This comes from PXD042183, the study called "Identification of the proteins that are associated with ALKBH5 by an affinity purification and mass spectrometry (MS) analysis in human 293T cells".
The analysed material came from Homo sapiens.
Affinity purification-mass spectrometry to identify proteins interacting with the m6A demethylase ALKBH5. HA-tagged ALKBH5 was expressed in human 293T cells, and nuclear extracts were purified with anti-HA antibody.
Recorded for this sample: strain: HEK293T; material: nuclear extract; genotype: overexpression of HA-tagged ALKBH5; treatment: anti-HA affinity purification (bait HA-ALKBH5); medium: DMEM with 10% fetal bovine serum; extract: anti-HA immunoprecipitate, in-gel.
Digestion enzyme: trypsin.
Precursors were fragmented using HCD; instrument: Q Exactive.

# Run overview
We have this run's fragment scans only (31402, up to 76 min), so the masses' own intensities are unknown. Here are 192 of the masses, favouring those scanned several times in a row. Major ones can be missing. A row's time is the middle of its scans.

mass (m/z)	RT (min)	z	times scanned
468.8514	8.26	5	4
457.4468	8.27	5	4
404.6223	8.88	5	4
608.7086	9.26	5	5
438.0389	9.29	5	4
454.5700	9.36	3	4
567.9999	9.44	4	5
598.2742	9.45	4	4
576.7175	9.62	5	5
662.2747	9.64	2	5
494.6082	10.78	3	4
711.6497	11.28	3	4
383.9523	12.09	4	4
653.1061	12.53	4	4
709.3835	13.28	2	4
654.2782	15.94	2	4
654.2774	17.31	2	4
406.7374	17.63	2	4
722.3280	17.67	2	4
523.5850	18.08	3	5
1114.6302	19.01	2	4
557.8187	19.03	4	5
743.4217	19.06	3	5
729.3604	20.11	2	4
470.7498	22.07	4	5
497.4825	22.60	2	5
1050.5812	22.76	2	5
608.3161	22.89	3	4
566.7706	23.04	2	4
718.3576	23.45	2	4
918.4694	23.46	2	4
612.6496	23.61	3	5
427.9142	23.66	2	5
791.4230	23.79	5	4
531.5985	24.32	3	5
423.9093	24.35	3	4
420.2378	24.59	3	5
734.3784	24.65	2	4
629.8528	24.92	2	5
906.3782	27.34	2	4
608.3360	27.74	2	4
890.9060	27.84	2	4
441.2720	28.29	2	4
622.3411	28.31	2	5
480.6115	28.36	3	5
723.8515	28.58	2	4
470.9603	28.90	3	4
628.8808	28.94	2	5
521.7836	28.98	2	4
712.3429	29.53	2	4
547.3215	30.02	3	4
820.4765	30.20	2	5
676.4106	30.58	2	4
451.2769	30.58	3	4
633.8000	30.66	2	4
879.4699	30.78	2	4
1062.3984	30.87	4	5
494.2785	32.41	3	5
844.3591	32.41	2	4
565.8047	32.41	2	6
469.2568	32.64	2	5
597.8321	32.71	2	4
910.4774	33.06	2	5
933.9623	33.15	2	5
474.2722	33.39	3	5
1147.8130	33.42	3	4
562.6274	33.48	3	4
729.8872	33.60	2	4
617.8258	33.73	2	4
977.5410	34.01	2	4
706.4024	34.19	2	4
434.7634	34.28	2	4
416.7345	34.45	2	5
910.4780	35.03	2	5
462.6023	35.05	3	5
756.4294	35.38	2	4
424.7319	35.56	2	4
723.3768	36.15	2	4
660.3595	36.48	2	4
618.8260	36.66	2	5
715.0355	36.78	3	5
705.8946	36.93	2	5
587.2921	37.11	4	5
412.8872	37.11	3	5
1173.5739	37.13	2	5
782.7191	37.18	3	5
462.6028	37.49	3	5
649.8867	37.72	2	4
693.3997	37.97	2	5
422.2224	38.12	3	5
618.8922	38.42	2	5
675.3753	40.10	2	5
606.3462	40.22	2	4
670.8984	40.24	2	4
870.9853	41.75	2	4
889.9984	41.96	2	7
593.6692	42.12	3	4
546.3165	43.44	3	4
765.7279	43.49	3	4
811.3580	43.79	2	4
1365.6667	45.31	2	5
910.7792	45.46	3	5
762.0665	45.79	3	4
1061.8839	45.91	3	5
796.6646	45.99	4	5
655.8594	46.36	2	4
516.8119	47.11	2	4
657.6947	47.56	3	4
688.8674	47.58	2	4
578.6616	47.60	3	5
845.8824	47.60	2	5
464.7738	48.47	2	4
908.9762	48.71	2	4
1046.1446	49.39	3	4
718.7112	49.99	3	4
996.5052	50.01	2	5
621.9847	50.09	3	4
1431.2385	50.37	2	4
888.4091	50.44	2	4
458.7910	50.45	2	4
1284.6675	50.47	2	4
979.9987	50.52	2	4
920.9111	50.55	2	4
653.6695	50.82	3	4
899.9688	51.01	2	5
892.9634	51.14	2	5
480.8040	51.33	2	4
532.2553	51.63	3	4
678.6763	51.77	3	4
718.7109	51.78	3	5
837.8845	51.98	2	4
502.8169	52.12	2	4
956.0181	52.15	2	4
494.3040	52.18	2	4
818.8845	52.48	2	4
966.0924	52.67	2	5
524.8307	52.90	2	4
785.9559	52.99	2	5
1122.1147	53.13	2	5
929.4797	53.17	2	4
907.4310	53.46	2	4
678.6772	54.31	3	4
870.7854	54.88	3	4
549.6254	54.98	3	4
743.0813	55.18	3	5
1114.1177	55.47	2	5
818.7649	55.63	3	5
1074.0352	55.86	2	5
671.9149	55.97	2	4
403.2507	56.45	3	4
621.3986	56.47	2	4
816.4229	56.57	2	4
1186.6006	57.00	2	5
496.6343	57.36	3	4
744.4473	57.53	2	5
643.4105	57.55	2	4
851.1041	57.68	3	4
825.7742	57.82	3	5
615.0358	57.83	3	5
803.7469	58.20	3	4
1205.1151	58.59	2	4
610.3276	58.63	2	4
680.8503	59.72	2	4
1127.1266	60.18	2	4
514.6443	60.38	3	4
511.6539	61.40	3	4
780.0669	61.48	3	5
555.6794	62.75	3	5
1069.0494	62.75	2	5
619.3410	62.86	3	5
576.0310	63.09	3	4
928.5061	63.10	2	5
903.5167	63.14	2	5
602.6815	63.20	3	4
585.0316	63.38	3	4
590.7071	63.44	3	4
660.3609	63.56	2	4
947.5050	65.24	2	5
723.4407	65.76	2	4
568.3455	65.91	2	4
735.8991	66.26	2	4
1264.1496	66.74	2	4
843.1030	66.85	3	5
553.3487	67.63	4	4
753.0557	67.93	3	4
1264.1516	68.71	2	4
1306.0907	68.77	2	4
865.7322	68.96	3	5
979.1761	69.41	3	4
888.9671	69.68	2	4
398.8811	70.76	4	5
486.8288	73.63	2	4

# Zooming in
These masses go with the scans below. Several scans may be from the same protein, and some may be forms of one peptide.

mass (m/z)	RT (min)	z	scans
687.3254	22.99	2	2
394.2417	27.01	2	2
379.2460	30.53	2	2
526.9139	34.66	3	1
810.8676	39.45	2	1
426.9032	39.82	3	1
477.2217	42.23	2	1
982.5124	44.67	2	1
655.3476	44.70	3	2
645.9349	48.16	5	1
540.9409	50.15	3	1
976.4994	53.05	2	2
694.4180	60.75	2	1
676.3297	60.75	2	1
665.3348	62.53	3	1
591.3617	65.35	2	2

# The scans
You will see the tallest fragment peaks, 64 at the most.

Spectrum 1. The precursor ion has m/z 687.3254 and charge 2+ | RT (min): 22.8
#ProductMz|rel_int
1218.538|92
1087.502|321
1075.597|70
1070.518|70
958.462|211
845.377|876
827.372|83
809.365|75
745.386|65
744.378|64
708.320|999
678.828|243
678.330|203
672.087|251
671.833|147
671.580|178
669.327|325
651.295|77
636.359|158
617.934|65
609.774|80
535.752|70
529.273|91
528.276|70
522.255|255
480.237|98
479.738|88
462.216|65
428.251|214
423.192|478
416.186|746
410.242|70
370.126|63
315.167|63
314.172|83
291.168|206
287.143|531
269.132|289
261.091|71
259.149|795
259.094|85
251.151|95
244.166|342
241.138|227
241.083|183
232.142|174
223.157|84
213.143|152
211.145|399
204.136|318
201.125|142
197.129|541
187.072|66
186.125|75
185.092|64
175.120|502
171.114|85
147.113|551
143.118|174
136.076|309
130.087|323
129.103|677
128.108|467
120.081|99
Sequences that fit:
#1 [+42.0106]-LMELHGEGSSSGK	90%
What each peak is: 147.11 [y1]; 204.14 [y2]; 291.17 [y3]; 522.26 [y6]; 651.30 [y7]; 708.32 [y8]; 845.38 [y9]; 423.19 [y9++]; 958.46 [y10]; 479.74 [y10++]; 1087.50 [y11]; 1218.54 [y12]; 609.77 [y12++]; 287.14 [b2]; 416.19 [b3]; 529.27 [b4]; 129.10 [y1-H2O]; 130.09 [y1-NH3]; 186.13 [y2-H2O]; 827.37 [y9-H2O]; 269.13 [b2-H2O]; 128.11 [a1]; 259.15 [a2]; 187.07 [internal-GE]; 223.16 [internal-LH-CO]; 251.15 [internal-LH]; 261.09 [internal-ME]; 480.24 [y10++ 13C]

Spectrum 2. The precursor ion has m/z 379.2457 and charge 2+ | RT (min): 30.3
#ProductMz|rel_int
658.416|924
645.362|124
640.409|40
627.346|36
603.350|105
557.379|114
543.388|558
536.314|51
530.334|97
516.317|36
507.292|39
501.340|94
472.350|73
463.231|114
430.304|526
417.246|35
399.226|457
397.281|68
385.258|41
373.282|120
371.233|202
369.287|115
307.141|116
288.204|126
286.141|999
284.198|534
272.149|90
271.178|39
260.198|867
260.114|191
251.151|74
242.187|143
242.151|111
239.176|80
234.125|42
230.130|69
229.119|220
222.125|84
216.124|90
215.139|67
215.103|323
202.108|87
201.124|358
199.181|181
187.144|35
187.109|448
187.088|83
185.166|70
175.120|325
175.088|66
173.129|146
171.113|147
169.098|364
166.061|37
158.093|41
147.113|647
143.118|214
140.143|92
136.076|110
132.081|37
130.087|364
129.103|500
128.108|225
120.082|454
Sequences that fit:
#1 DVLAVIK	80%
#2 something unlisted	20%
What each peak is: 147.11 [y1]; 260.20 [y2]; 430.30 [y4]; 543.39 [y5]; 215.10 [b2]; 399.23 [b4]; 129.10 [y1-H2O]; 130.09 [y1-NH3]; 242.19 [y2-H2O]; 187.11 [a2]; 371.23 [a4]; 284.20 [internal-VLA]; 397.28 [internal-LAVI]

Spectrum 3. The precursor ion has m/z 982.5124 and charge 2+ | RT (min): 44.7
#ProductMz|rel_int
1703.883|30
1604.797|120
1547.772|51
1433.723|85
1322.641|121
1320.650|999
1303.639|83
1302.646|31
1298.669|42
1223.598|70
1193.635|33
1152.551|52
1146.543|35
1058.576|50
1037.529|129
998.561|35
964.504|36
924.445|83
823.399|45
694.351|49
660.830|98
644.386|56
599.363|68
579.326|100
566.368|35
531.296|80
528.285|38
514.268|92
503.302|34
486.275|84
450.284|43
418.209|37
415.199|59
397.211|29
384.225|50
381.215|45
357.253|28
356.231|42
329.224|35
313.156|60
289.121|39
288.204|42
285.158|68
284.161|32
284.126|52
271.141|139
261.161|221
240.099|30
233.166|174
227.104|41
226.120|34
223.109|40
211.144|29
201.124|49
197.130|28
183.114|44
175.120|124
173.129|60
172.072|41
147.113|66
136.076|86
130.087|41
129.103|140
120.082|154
Sequences that fit:
#1 LFVGNLPADITEDEFKR	99%
What each peak is: 175.12 [y1]; 450.28 [y3]; 579.33 [y4]; 694.35 [y5]; 823.40 [y6]; 924.45 [y7]; 1037.53 [y8]; 1152.55 [y9]; 1223.60 [y10]; 1320.65 [y11]; 660.83 [y11++]; 1433.72 [y12]; 1547.77 [y13]; 1604.80 [y14]; 1703.88 [y15]; 261.16 [b2]; 531.30 [b5]; 644.39 [b6]; 1302.65 [y11-H2O]; 1303.64 [y11-NH3]; 514.27 [b5-NH3]; 233.17 [a2]; 503.30 [a5]; 172.07 [internal-GN]; 211.14 [internal-LP]; 271.14 [internal-VGN]; 284.13 [internal-PAD]; 285.16 [internal-GNL]; 384.23 [internal-VGNL]; 397.21 [internal-LPAD]; 418.21 [internal-FVGN]; 120.08 [immonium F]

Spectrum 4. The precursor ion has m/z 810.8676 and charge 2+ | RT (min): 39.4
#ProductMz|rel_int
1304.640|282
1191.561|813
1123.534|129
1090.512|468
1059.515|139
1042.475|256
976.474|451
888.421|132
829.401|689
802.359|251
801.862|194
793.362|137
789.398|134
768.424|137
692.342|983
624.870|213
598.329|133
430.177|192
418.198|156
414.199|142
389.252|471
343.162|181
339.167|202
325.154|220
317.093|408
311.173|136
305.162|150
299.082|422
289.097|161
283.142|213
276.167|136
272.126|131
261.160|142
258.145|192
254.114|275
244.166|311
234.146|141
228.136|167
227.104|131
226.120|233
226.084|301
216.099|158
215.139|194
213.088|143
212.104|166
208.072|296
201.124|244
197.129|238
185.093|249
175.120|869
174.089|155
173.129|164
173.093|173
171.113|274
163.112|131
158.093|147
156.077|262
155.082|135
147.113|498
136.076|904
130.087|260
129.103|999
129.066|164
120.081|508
Sequences that fit:
#1 [+42.0106]-NC[+57.0215]LTNFHGMDLTR	90%
What each peak is: 175.12 [y1]; 276.17 [y2]; 389.25 [y3]; 692.34 [y6]; 829.40 [y7]; 976.47 [y8]; 1090.51 [y9]; 1191.56 [y10]; 1304.64 [y11]; 317.09 [b2]; 430.18 [b3]; 158.09 [y1-NH3]; 299.08 [b2-H2O]; 129.07 [a1]; 289.10 [a2]; 801.86 [parent-H2O++]; 802.36 [parent-NH3++]; 197.13 [internal-LT-H2O]; 215.14 [internal-LT]; 216.10 [internal-TN]; 120.08 [immonium F]

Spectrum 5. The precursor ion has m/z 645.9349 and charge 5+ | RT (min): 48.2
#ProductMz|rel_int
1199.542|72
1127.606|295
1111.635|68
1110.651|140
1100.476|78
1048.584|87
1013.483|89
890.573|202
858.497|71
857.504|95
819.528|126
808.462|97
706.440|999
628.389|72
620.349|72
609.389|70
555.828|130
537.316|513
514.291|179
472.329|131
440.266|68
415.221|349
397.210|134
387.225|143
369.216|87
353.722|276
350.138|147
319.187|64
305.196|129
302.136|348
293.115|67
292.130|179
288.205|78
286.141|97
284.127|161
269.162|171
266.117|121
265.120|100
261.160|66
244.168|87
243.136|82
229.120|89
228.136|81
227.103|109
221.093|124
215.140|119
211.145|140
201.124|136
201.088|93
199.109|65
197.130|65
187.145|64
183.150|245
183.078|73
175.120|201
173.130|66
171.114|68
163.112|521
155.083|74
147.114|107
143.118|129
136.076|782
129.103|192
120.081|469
Sequences that fit:
#1 [+42.0106]-TTGIVMDSGDGVTHTVPIYEGYALPHAILR	40%
#2 something unlisted	60%
What each peak is: 175.12 [y1]; 288.21 [y2]; 472.33 [y4]; 609.39 [y5]; 305.20 [y5++]; 706.44 [y6]; 353.72 [y6++]; 819.53 [y7]; 890.57 [y8]; 1110.65 [y10]; 555.83 [y10++]; 620.35 [y11++]; 302.14 [b3]; 415.22 [b4]; 514.29 [b5]; 227.10 [b2-H2O]; 284.13 [b3-H2O]; 397.21 [b4-H2O]; 387.23 [a4]; 143.12 [internal-GI-CO]; 171.11 [internal-GI]; 173.13 [internal-VT-CO]; 183.15 [internal-PI-CO]; 197.13 [internal-VP]; 201.12 [internal-VT]; 211.15 [internal-PI]; 221.09 [internal-GY]; 265.12 [internal-YE-CO]; 292.13 [internal-GYA]; 293.12 [internal-YE]; 350.14 [internal-YEG]; 136.08 [immonium Y]

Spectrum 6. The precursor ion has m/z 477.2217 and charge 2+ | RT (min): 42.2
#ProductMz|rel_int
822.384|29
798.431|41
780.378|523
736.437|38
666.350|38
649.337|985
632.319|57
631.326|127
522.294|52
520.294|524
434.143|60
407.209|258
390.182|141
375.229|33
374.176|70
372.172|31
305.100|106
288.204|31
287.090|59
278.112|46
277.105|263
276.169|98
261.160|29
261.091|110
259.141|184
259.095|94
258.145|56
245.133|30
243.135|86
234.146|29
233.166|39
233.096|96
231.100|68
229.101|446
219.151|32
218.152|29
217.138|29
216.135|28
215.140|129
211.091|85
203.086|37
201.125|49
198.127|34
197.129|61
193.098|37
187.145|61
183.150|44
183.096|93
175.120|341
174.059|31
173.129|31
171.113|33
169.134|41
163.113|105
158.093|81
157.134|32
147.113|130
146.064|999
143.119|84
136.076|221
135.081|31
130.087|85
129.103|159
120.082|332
Sequences that fit:
#1 [+42.0106]-MMEIMTR	85%
#2 something unlisted	15%
What each peak is: 175.12 [y1]; 276.17 [y2]; 407.21 [y3]; 520.29 [y4]; 649.34 [y5]; 780.38 [y6]; 174.06 [b1]; 305.10 [b2]; 434.14 [b3]; 158.09 [y1-NH3]; 259.14 [y2-NH3]; 390.18 [y3-NH3]; 631.33 [y5-H2O]; 287.09 [b2-H2O]; 146.06 [a1]; 277.11 [a2]; 215.14 [internal-EI-CO]; 217.14 [internal-IM-CO]; 233.10 [internal-MT]; 243.14 [internal-EI]; 245.13 [internal-IM]; 261.09 [internal-ME]; 374.18 [internal-MEI]

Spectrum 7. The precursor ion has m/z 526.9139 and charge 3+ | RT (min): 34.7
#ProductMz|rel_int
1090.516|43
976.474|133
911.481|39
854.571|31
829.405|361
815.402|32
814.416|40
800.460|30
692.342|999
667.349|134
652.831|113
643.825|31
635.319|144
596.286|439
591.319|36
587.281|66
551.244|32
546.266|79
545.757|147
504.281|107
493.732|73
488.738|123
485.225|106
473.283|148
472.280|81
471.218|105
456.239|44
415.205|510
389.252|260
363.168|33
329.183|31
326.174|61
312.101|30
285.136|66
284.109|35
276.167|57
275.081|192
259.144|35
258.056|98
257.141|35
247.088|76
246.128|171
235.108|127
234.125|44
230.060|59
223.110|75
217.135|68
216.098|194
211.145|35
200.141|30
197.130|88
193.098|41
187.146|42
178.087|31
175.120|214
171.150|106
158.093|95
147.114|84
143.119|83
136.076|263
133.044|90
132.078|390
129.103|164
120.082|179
Relative to scan 4, the neutral mass is about 42.00 Da lighter. Shared peaks include that scan's y1, y2, y3, y6, y7, y8 and y9.
Sequences that fit:
#1 NC[+57.0215]LTNFHGMDLTR	99%
What each peak is: 175.12 [y1]; 276.17 [y2]; 389.25 [y3]; 504.28 [y4]; 635.32 [y5]; 692.34 [y6]; 829.41 [y7]; 415.21 [y7++]; 976.47 [y8]; 488.74 [y8++]; 1090.52 [y9]; 545.76 [y9++]; 596.29 [y10++]; 652.83 [y11++]; 275.08 [b2]; 158.09 [y1-NH3]; 259.14 [y2-NH3]; 587.28 [y10-H2O++]; 643.83 [y11-H2O++]; 258.06 [b2-NH3]; 247.09 [a2]; 216.10 [internal-TN]; 257.14 [internal-FH-CO]; 285.14 [internal-FH]; 329.18 [internal-LTN]; 363.17 [internal-TNF]; 120.08 [immonium F]; 133.04 [immonium C(cam)]

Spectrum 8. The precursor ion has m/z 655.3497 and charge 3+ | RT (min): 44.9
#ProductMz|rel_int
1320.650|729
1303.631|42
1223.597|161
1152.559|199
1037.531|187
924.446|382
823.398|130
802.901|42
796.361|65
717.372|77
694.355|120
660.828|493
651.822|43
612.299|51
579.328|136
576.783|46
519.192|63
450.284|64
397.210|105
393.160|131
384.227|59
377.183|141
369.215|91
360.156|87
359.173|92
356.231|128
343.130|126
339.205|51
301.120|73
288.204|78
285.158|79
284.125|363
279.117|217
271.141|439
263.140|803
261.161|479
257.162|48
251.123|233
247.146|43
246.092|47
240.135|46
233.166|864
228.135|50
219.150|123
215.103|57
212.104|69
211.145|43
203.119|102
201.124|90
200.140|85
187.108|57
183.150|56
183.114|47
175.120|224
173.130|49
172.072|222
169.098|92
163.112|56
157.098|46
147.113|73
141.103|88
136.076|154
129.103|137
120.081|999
The same neutral mass as scan 3, at another charge and at about the same time. Shared peaks include scan 3's y5, y6, y7, y8, y9, y10, y11 and y11++.
Sequences that fit:
#1 LFVGNLPADITEDEFKR	99%
What each peak is: 175.12 [y1]; 450.28 [y3]; 579.33 [y4]; 694.36 [y5]; 823.40 [y6]; 924.45 [y7]; 1037.53 [y8]; 1152.56 [y9]; 576.78 [y9++]; 1223.60 [y10]; 612.30 [y10++]; 1320.65 [y11]; 660.83 [y11++]; 717.37 [y12++]; 802.90 [y14++]; 261.16 [b2]; 1303.63 [y11-NH3]; 651.82 [y11-H2O++]; 233.17 [a2]; 129.10 [internal-VG-CO]; 141.10 [internal-PA-CO]; 157.10 [internal-VG]; 169.10 [internal-PA]; 172.07 [internal-GN]; 183.15 [internal-LP-CO]; 200.14 [internal-NL-CO]; 211.15 [internal-LP]; 219.15 [internal-FV-CO]; 228.14 [internal-NL]; 247.15 [internal-FV]; 271.14 [internal-VGN]; 284.13 [internal-PAD]; 285.16 [internal-GNL]; 384.23 [internal-VGNL]; 397.21 [internal-LPAD]; 120.08 [immonium F]

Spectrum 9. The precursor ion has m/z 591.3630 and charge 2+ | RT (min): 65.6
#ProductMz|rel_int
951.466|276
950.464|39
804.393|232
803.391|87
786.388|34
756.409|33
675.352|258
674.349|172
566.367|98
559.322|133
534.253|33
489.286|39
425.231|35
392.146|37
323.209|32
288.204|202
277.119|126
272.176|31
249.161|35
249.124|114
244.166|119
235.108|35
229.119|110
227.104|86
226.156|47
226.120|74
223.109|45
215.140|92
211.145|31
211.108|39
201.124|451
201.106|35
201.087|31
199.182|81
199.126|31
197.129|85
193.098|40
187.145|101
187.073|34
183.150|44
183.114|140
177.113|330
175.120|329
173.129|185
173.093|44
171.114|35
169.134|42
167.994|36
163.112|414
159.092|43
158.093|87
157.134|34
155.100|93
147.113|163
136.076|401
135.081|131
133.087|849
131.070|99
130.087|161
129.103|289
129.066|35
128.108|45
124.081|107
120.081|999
Sequences that fit: unknown

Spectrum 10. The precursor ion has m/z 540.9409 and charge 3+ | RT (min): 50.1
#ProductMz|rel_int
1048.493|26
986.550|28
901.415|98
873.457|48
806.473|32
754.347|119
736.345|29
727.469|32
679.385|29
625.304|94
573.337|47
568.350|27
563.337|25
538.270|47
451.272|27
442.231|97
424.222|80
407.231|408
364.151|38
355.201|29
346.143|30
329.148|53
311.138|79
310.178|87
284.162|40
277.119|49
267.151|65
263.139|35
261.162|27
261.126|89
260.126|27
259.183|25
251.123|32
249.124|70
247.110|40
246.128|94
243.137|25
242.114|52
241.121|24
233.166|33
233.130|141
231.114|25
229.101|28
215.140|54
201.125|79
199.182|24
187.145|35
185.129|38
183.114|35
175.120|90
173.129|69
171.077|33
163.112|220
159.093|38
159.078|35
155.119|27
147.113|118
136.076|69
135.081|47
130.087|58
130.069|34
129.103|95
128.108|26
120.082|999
Sequences that fit:
#1 ISATSIFFESMPYK	99%
What each peak is: 147.11 [y1]; 310.18 [y2]; 407.23 [y3]; 538.27 [y4]; 625.30 [y5]; 754.35 [y6]; 901.42 [y7]; 1048.49 [y8]; 201.13 [b2]; 129.10 [y1-H2O]; 130.09 [y1-NH3]; 261.13 [y4-NH3++]; 183.11 [b2-H2O]; 355.20 [b4-H2O]; 442.23 [b5-H2O]; 173.13 [a2]; 159.08 [internal-SA]; 229.10 [internal-MP]; 233.17 [internal-IF-CO]; 242.11 [internal-SAT-H2O]; 249.12 [internal-FE-CO]; 260.13 [internal-SAT]; 261.16 [internal-IF]; 277.12 [internal-FE]; 346.14 [internal-FES-H2O]; 364.15 [internal-FES]; 120.08 [immonium F]; 136.08 [immonium Y]
Further peaks fit a co-eluting peptide: C[+57.0215]LFTLLGHLDYIR (3+), giving 175.12 [y1]; 451.27 [y3]; 679.39 [y5]; 873.46 [y7]; 986.55 [y8]

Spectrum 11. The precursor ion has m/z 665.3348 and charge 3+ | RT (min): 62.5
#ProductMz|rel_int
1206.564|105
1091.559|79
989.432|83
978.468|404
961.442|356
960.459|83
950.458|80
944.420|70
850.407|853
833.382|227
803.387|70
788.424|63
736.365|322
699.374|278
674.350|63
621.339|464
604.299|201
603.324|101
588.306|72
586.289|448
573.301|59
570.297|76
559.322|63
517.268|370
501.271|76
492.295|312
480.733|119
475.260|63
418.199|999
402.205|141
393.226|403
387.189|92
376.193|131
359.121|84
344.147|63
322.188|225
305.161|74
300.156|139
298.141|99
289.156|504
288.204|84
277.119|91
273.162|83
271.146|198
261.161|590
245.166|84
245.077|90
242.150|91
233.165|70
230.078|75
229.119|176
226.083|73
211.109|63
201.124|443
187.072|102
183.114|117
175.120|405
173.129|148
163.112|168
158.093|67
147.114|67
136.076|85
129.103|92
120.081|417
Sequences that fit:
#1 [+42.0106]-VFEVSLADLQNDEVAFR	90%
What each peak is: 175.12 [y1]; 322.19 [y2]; 393.23 [y3]; 492.30 [y4]; 621.34 [y5]; 736.37 [y6]; 850.41 [y7]; 978.47 [y8]; 1091.56 [y9]; 289.16 [b2]; 418.20 [b3]; 517.27 [b4]; 604.30 [b5]; 788.42 [b7]; 158.09 [y1-NH3]; 305.16 [y2-NH3]; 603.32 [y5-H2O]; 833.38 [y7-NH3]; 960.46 [y8-H2O]; 961.44 [y8-NH3]; 480.73 [y8-H2O++]; 271.15 [b2-H2O]; 586.29 [b5-H2O]; 699.37 [b6-H2O]; 261.16 [a2]; 173.13 [internal-SL-CO]; 183.11 [internal-SL-H2O]; 187.07 [internal-AD]; 201.12 [internal-SL]; 211.11 [internal-EV-H2O]; 229.12 [internal-EV]; 230.08 [internal-ND]; 242.15 [internal-LQ]; 245.08 [internal-DE]; 277.12 [internal-FE]; 300.16 [internal-LAD]; 344.15 [internal-DEV]; 359.12 [internal-NDE]; 387.19 [internal-SLAD]; 120.08 [immonium F]

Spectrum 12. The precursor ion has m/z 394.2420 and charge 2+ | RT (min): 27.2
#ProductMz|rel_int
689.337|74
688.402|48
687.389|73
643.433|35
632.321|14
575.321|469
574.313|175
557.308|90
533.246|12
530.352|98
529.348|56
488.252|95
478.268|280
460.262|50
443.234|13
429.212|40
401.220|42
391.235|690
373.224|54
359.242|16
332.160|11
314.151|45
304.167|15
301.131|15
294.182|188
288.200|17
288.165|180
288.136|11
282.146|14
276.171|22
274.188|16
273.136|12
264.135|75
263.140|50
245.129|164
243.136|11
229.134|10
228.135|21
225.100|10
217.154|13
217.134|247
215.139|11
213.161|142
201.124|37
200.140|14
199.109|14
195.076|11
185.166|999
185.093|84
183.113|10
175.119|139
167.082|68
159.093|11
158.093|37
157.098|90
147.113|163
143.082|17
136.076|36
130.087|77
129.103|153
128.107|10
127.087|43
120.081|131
Sequences that fit:
#1 VIPSPFK	99%
What each peak is: 147.11 [y1]; 294.18 [y2]; 391.24 [y3]; 478.27 [y4]; 575.32 [y5]; 288.17 [y5++]; 688.40 [y6]; 213.16 [b2]; 129.10 [y1-H2O]; 130.09 [y1-NH3]; 276.17 [y2-H2O]; 373.22 [y3-H2O]; 460.26 [y4-H2O]; 557.31 [y5-H2O]; 185.17 [a2]; 157.10 [internal-PS-CO]; 167.08 [internal-PS-H2O]; 185.09 [internal-PS]; 217.13 [internal-PF-CO]; 245.13 [internal-PF]; 264.14 [internal-PSP-H2O]; 282.15 [internal-PSP]; 314.15 [internal-SPF-H2O]; 332.16 [internal-SPF]; 429.21 [internal-PSPF]; 120.08 [immonium F]

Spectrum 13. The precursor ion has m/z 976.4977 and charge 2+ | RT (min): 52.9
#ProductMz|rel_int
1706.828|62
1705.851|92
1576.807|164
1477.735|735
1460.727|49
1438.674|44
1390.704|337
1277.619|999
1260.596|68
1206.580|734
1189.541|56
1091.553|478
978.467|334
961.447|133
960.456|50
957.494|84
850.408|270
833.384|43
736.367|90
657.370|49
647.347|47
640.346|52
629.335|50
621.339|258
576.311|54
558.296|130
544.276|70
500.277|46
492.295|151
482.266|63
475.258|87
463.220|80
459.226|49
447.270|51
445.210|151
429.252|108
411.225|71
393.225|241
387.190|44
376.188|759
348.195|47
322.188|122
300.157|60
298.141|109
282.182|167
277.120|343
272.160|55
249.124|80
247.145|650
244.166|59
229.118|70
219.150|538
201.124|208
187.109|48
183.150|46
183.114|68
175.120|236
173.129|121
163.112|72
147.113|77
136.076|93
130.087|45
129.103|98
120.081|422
Compared with scan 11, the neutral mass is about 42.00 Da lighter. Recurring here: scan 11's y2, y3, y4, y5, y6, y7, y8 and y9. Moved by the same mass: that scan's b3 to 376.19, b4 to 475.26.
Sequences that fit:
#1 VFEVSLADLQNDEVAFR	99%
What each peak is: 175.12 [y1]; 322.19 [y2]; 393.23 [y3]; 492.30 [y4]; 621.34 [y5]; 736.37 [y6]; 850.41 [y7]; 978.47 [y8]; 1091.55 [y9]; 1206.58 [y10]; 1277.62 [y11]; 1390.70 [y12]; 1477.74 [y13]; 1576.81 [y14]; 1705.85 [y15]; 247.15 [b2]; 376.19 [b3]; 475.26 [b4]; 833.38 [y7-NH3]; 960.46 [y8-H2O]; 961.45 [y8-NH3]; 1260.60 [y11-NH3]; 544.28 [b5-H2O]; 657.37 [b6-H2O]; 219.15 [a2]; 348.20 [a3]; 173.13 [internal-SL-CO]; 183.11 [internal-SL-H2O]; 187.11 [internal-VS]; 201.12 [internal-SL]; 229.12 [internal-EV]; 249.12 [internal-FE-CO]; 272.16 [internal-SLA]; 277.12 [internal-FE]; 300.16 [internal-LAD]; 387.19 [internal-SLAD]; 463.22 [internal-FEVS]; 120.08 [immonium F]

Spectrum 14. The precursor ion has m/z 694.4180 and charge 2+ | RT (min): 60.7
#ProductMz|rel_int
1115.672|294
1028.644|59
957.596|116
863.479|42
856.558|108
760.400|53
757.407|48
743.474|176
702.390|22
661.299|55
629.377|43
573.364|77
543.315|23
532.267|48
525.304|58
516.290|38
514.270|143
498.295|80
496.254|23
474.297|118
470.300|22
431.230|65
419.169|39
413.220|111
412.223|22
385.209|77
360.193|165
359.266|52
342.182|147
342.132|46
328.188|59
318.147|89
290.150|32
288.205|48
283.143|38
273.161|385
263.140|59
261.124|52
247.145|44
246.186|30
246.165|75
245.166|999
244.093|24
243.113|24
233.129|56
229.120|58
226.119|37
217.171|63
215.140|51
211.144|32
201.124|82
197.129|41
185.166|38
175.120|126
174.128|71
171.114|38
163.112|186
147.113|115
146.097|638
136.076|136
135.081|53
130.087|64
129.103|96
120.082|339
Sequences that fit:
#1 [+26.0157]-VFSATLGLVDIVK	85%
#2 something unlisted	15%
What each peak is: 147.11 [y1]; 359.27 [y3]; 474.30 [y4]; 573.36 [y5]; 743.47 [y7]; 856.56 [y8]; 957.60 [y9]; 1028.64 [y10]; 1115.67 [y11]; 273.16 [b2]; 360.19 [b3]; 431.23 [b4]; 702.39 [b7]; 129.10 [y1-H2O]; 130.09 [y1-NH3]; 470.30 [y9-H2O++]; 342.18 [b3-H2O]; 413.22 [b4-H2O]; 514.27 [b5-H2O]; 245.17 [a2]; 171.11 [internal-LG]; 197.13 [internal-TL-H2O]; 201.12 [internal-DI-CO]; 215.14 [internal-TL]; 229.12 [internal-DI]; 328.19 [internal-LVD]; 385.21 [internal-GLVD]; 120.08 [immonium F]

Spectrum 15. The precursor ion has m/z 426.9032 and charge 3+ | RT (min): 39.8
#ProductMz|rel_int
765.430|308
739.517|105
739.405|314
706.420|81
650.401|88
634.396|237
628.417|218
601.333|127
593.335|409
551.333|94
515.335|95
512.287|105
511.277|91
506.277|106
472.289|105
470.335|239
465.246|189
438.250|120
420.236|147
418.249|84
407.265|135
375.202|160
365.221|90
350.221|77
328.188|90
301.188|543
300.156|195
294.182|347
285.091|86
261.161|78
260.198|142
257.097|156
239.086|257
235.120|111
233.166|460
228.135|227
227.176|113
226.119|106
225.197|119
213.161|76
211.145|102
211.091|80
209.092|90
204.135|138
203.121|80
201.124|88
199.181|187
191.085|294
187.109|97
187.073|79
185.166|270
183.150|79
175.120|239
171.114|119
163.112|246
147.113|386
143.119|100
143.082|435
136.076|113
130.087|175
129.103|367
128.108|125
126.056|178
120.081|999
Sequences that fit:
#1 [+26.0157]-QM[+15.9949]VIDVLHPGK	85%
#2 something unlisted	15%
What each peak is: 147.11 [y1]; 204.14 [y2]; 301.19 [y3]; 438.25 [y4]; 551.33 [y5]; 650.40 [y6]; 765.43 [y7]; 129.10 [y1-H2O]; 130.09 [y1-NH3]; 187.11 [y2-NH3]; 420.24 [y4-H2O]; 285.09 [b2-NH3]

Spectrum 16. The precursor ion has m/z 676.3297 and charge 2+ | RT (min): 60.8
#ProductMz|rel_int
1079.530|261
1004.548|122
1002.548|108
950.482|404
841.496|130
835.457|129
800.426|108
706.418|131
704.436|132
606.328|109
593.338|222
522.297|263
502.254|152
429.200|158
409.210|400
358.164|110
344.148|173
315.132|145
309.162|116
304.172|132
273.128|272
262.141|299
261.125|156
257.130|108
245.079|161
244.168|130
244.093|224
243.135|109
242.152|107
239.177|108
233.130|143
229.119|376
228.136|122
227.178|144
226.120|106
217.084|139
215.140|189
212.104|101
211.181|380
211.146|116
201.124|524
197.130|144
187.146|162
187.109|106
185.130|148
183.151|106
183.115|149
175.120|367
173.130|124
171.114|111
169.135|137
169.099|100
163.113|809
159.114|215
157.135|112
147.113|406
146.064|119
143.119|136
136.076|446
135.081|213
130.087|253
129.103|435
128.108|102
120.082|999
Sequences that fit:
#1 [+42.0106]-MVEDELALFDK	99%
What each peak is: 147.11 [y1]; 262.14 [y2]; 409.21 [y3]; 522.30 [y4]; 593.34 [y5]; 706.42 [y6]; 835.46 [y7]; 950.48 [y8]; 1079.53 [y9]; 273.13 [b2]; 129.10 [y1-H2O]; 130.09 [y1-NH3]; 146.06 [a1]; 344.15 [internal-VED]; 358.16 [internal-DEL]; 429.20 [internal-DELA]; 120.08 [immonium F]

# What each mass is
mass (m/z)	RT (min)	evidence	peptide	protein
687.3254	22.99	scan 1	[+42.0106]-LMELHGEGSSSGK	RPS3A
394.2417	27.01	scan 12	VIPSPFK	SHMT2
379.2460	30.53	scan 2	DVLAVIK (uncertain)	-
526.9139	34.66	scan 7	NC[+57.0215]LTNFHGMDLTR	RPS3A
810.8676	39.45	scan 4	[+42.0106]-NC[+57.0215]LTNFHGMDLTR	RPS3A
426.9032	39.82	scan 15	[+26.0157]-QM[+15.9949]VIDVLHPGK	RPS24
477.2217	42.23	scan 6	[+42.0106]-MMEIMTR	RPS3A
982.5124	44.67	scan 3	LFVGNLPADITEDEFKR	SFPQ
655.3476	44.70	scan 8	LFVGNLPADITEDEFKR	SFPQ
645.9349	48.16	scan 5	[+42.0106]-TTGIVMDSGDGVTHTVPIYEGYALPHAILR (only a guess)	ACTG1 (or a close relative), if the peptide is right
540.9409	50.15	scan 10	ISATSIFFESMPYK	SHMT2 (or a close relative)
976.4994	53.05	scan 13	VFEVSLADLQNDEVAFR	RPS3A
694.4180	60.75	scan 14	[+26.0157]-VFSATLGLVDIVK	PARP1
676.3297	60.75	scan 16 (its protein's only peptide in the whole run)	[+42.0106]-MVEDELALFDK	SPC25 (rests on one peptide)
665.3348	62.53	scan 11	[+42.0106]-VFEVSLADLQNDEVAFR	RPS3A
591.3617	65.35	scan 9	unlabelled	-

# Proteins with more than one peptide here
- Scans 1, 4, 6, 7, 11 and 13: 4 peptides of Small ribosomal subunit protein eS1 (RPS3A, P61247). These scans cover residues 66-82, 95-107, 168-174 and 228-240 of its 264 residues.
- Scans 10 and 12: 2 peptides of Serine hydroxymethyltransferase, mitochondrial (SHMT2, P34897). These scans cover residues 183-196 and 263-269 of its 504 residues. 1 of the peptides could also come from a close relative.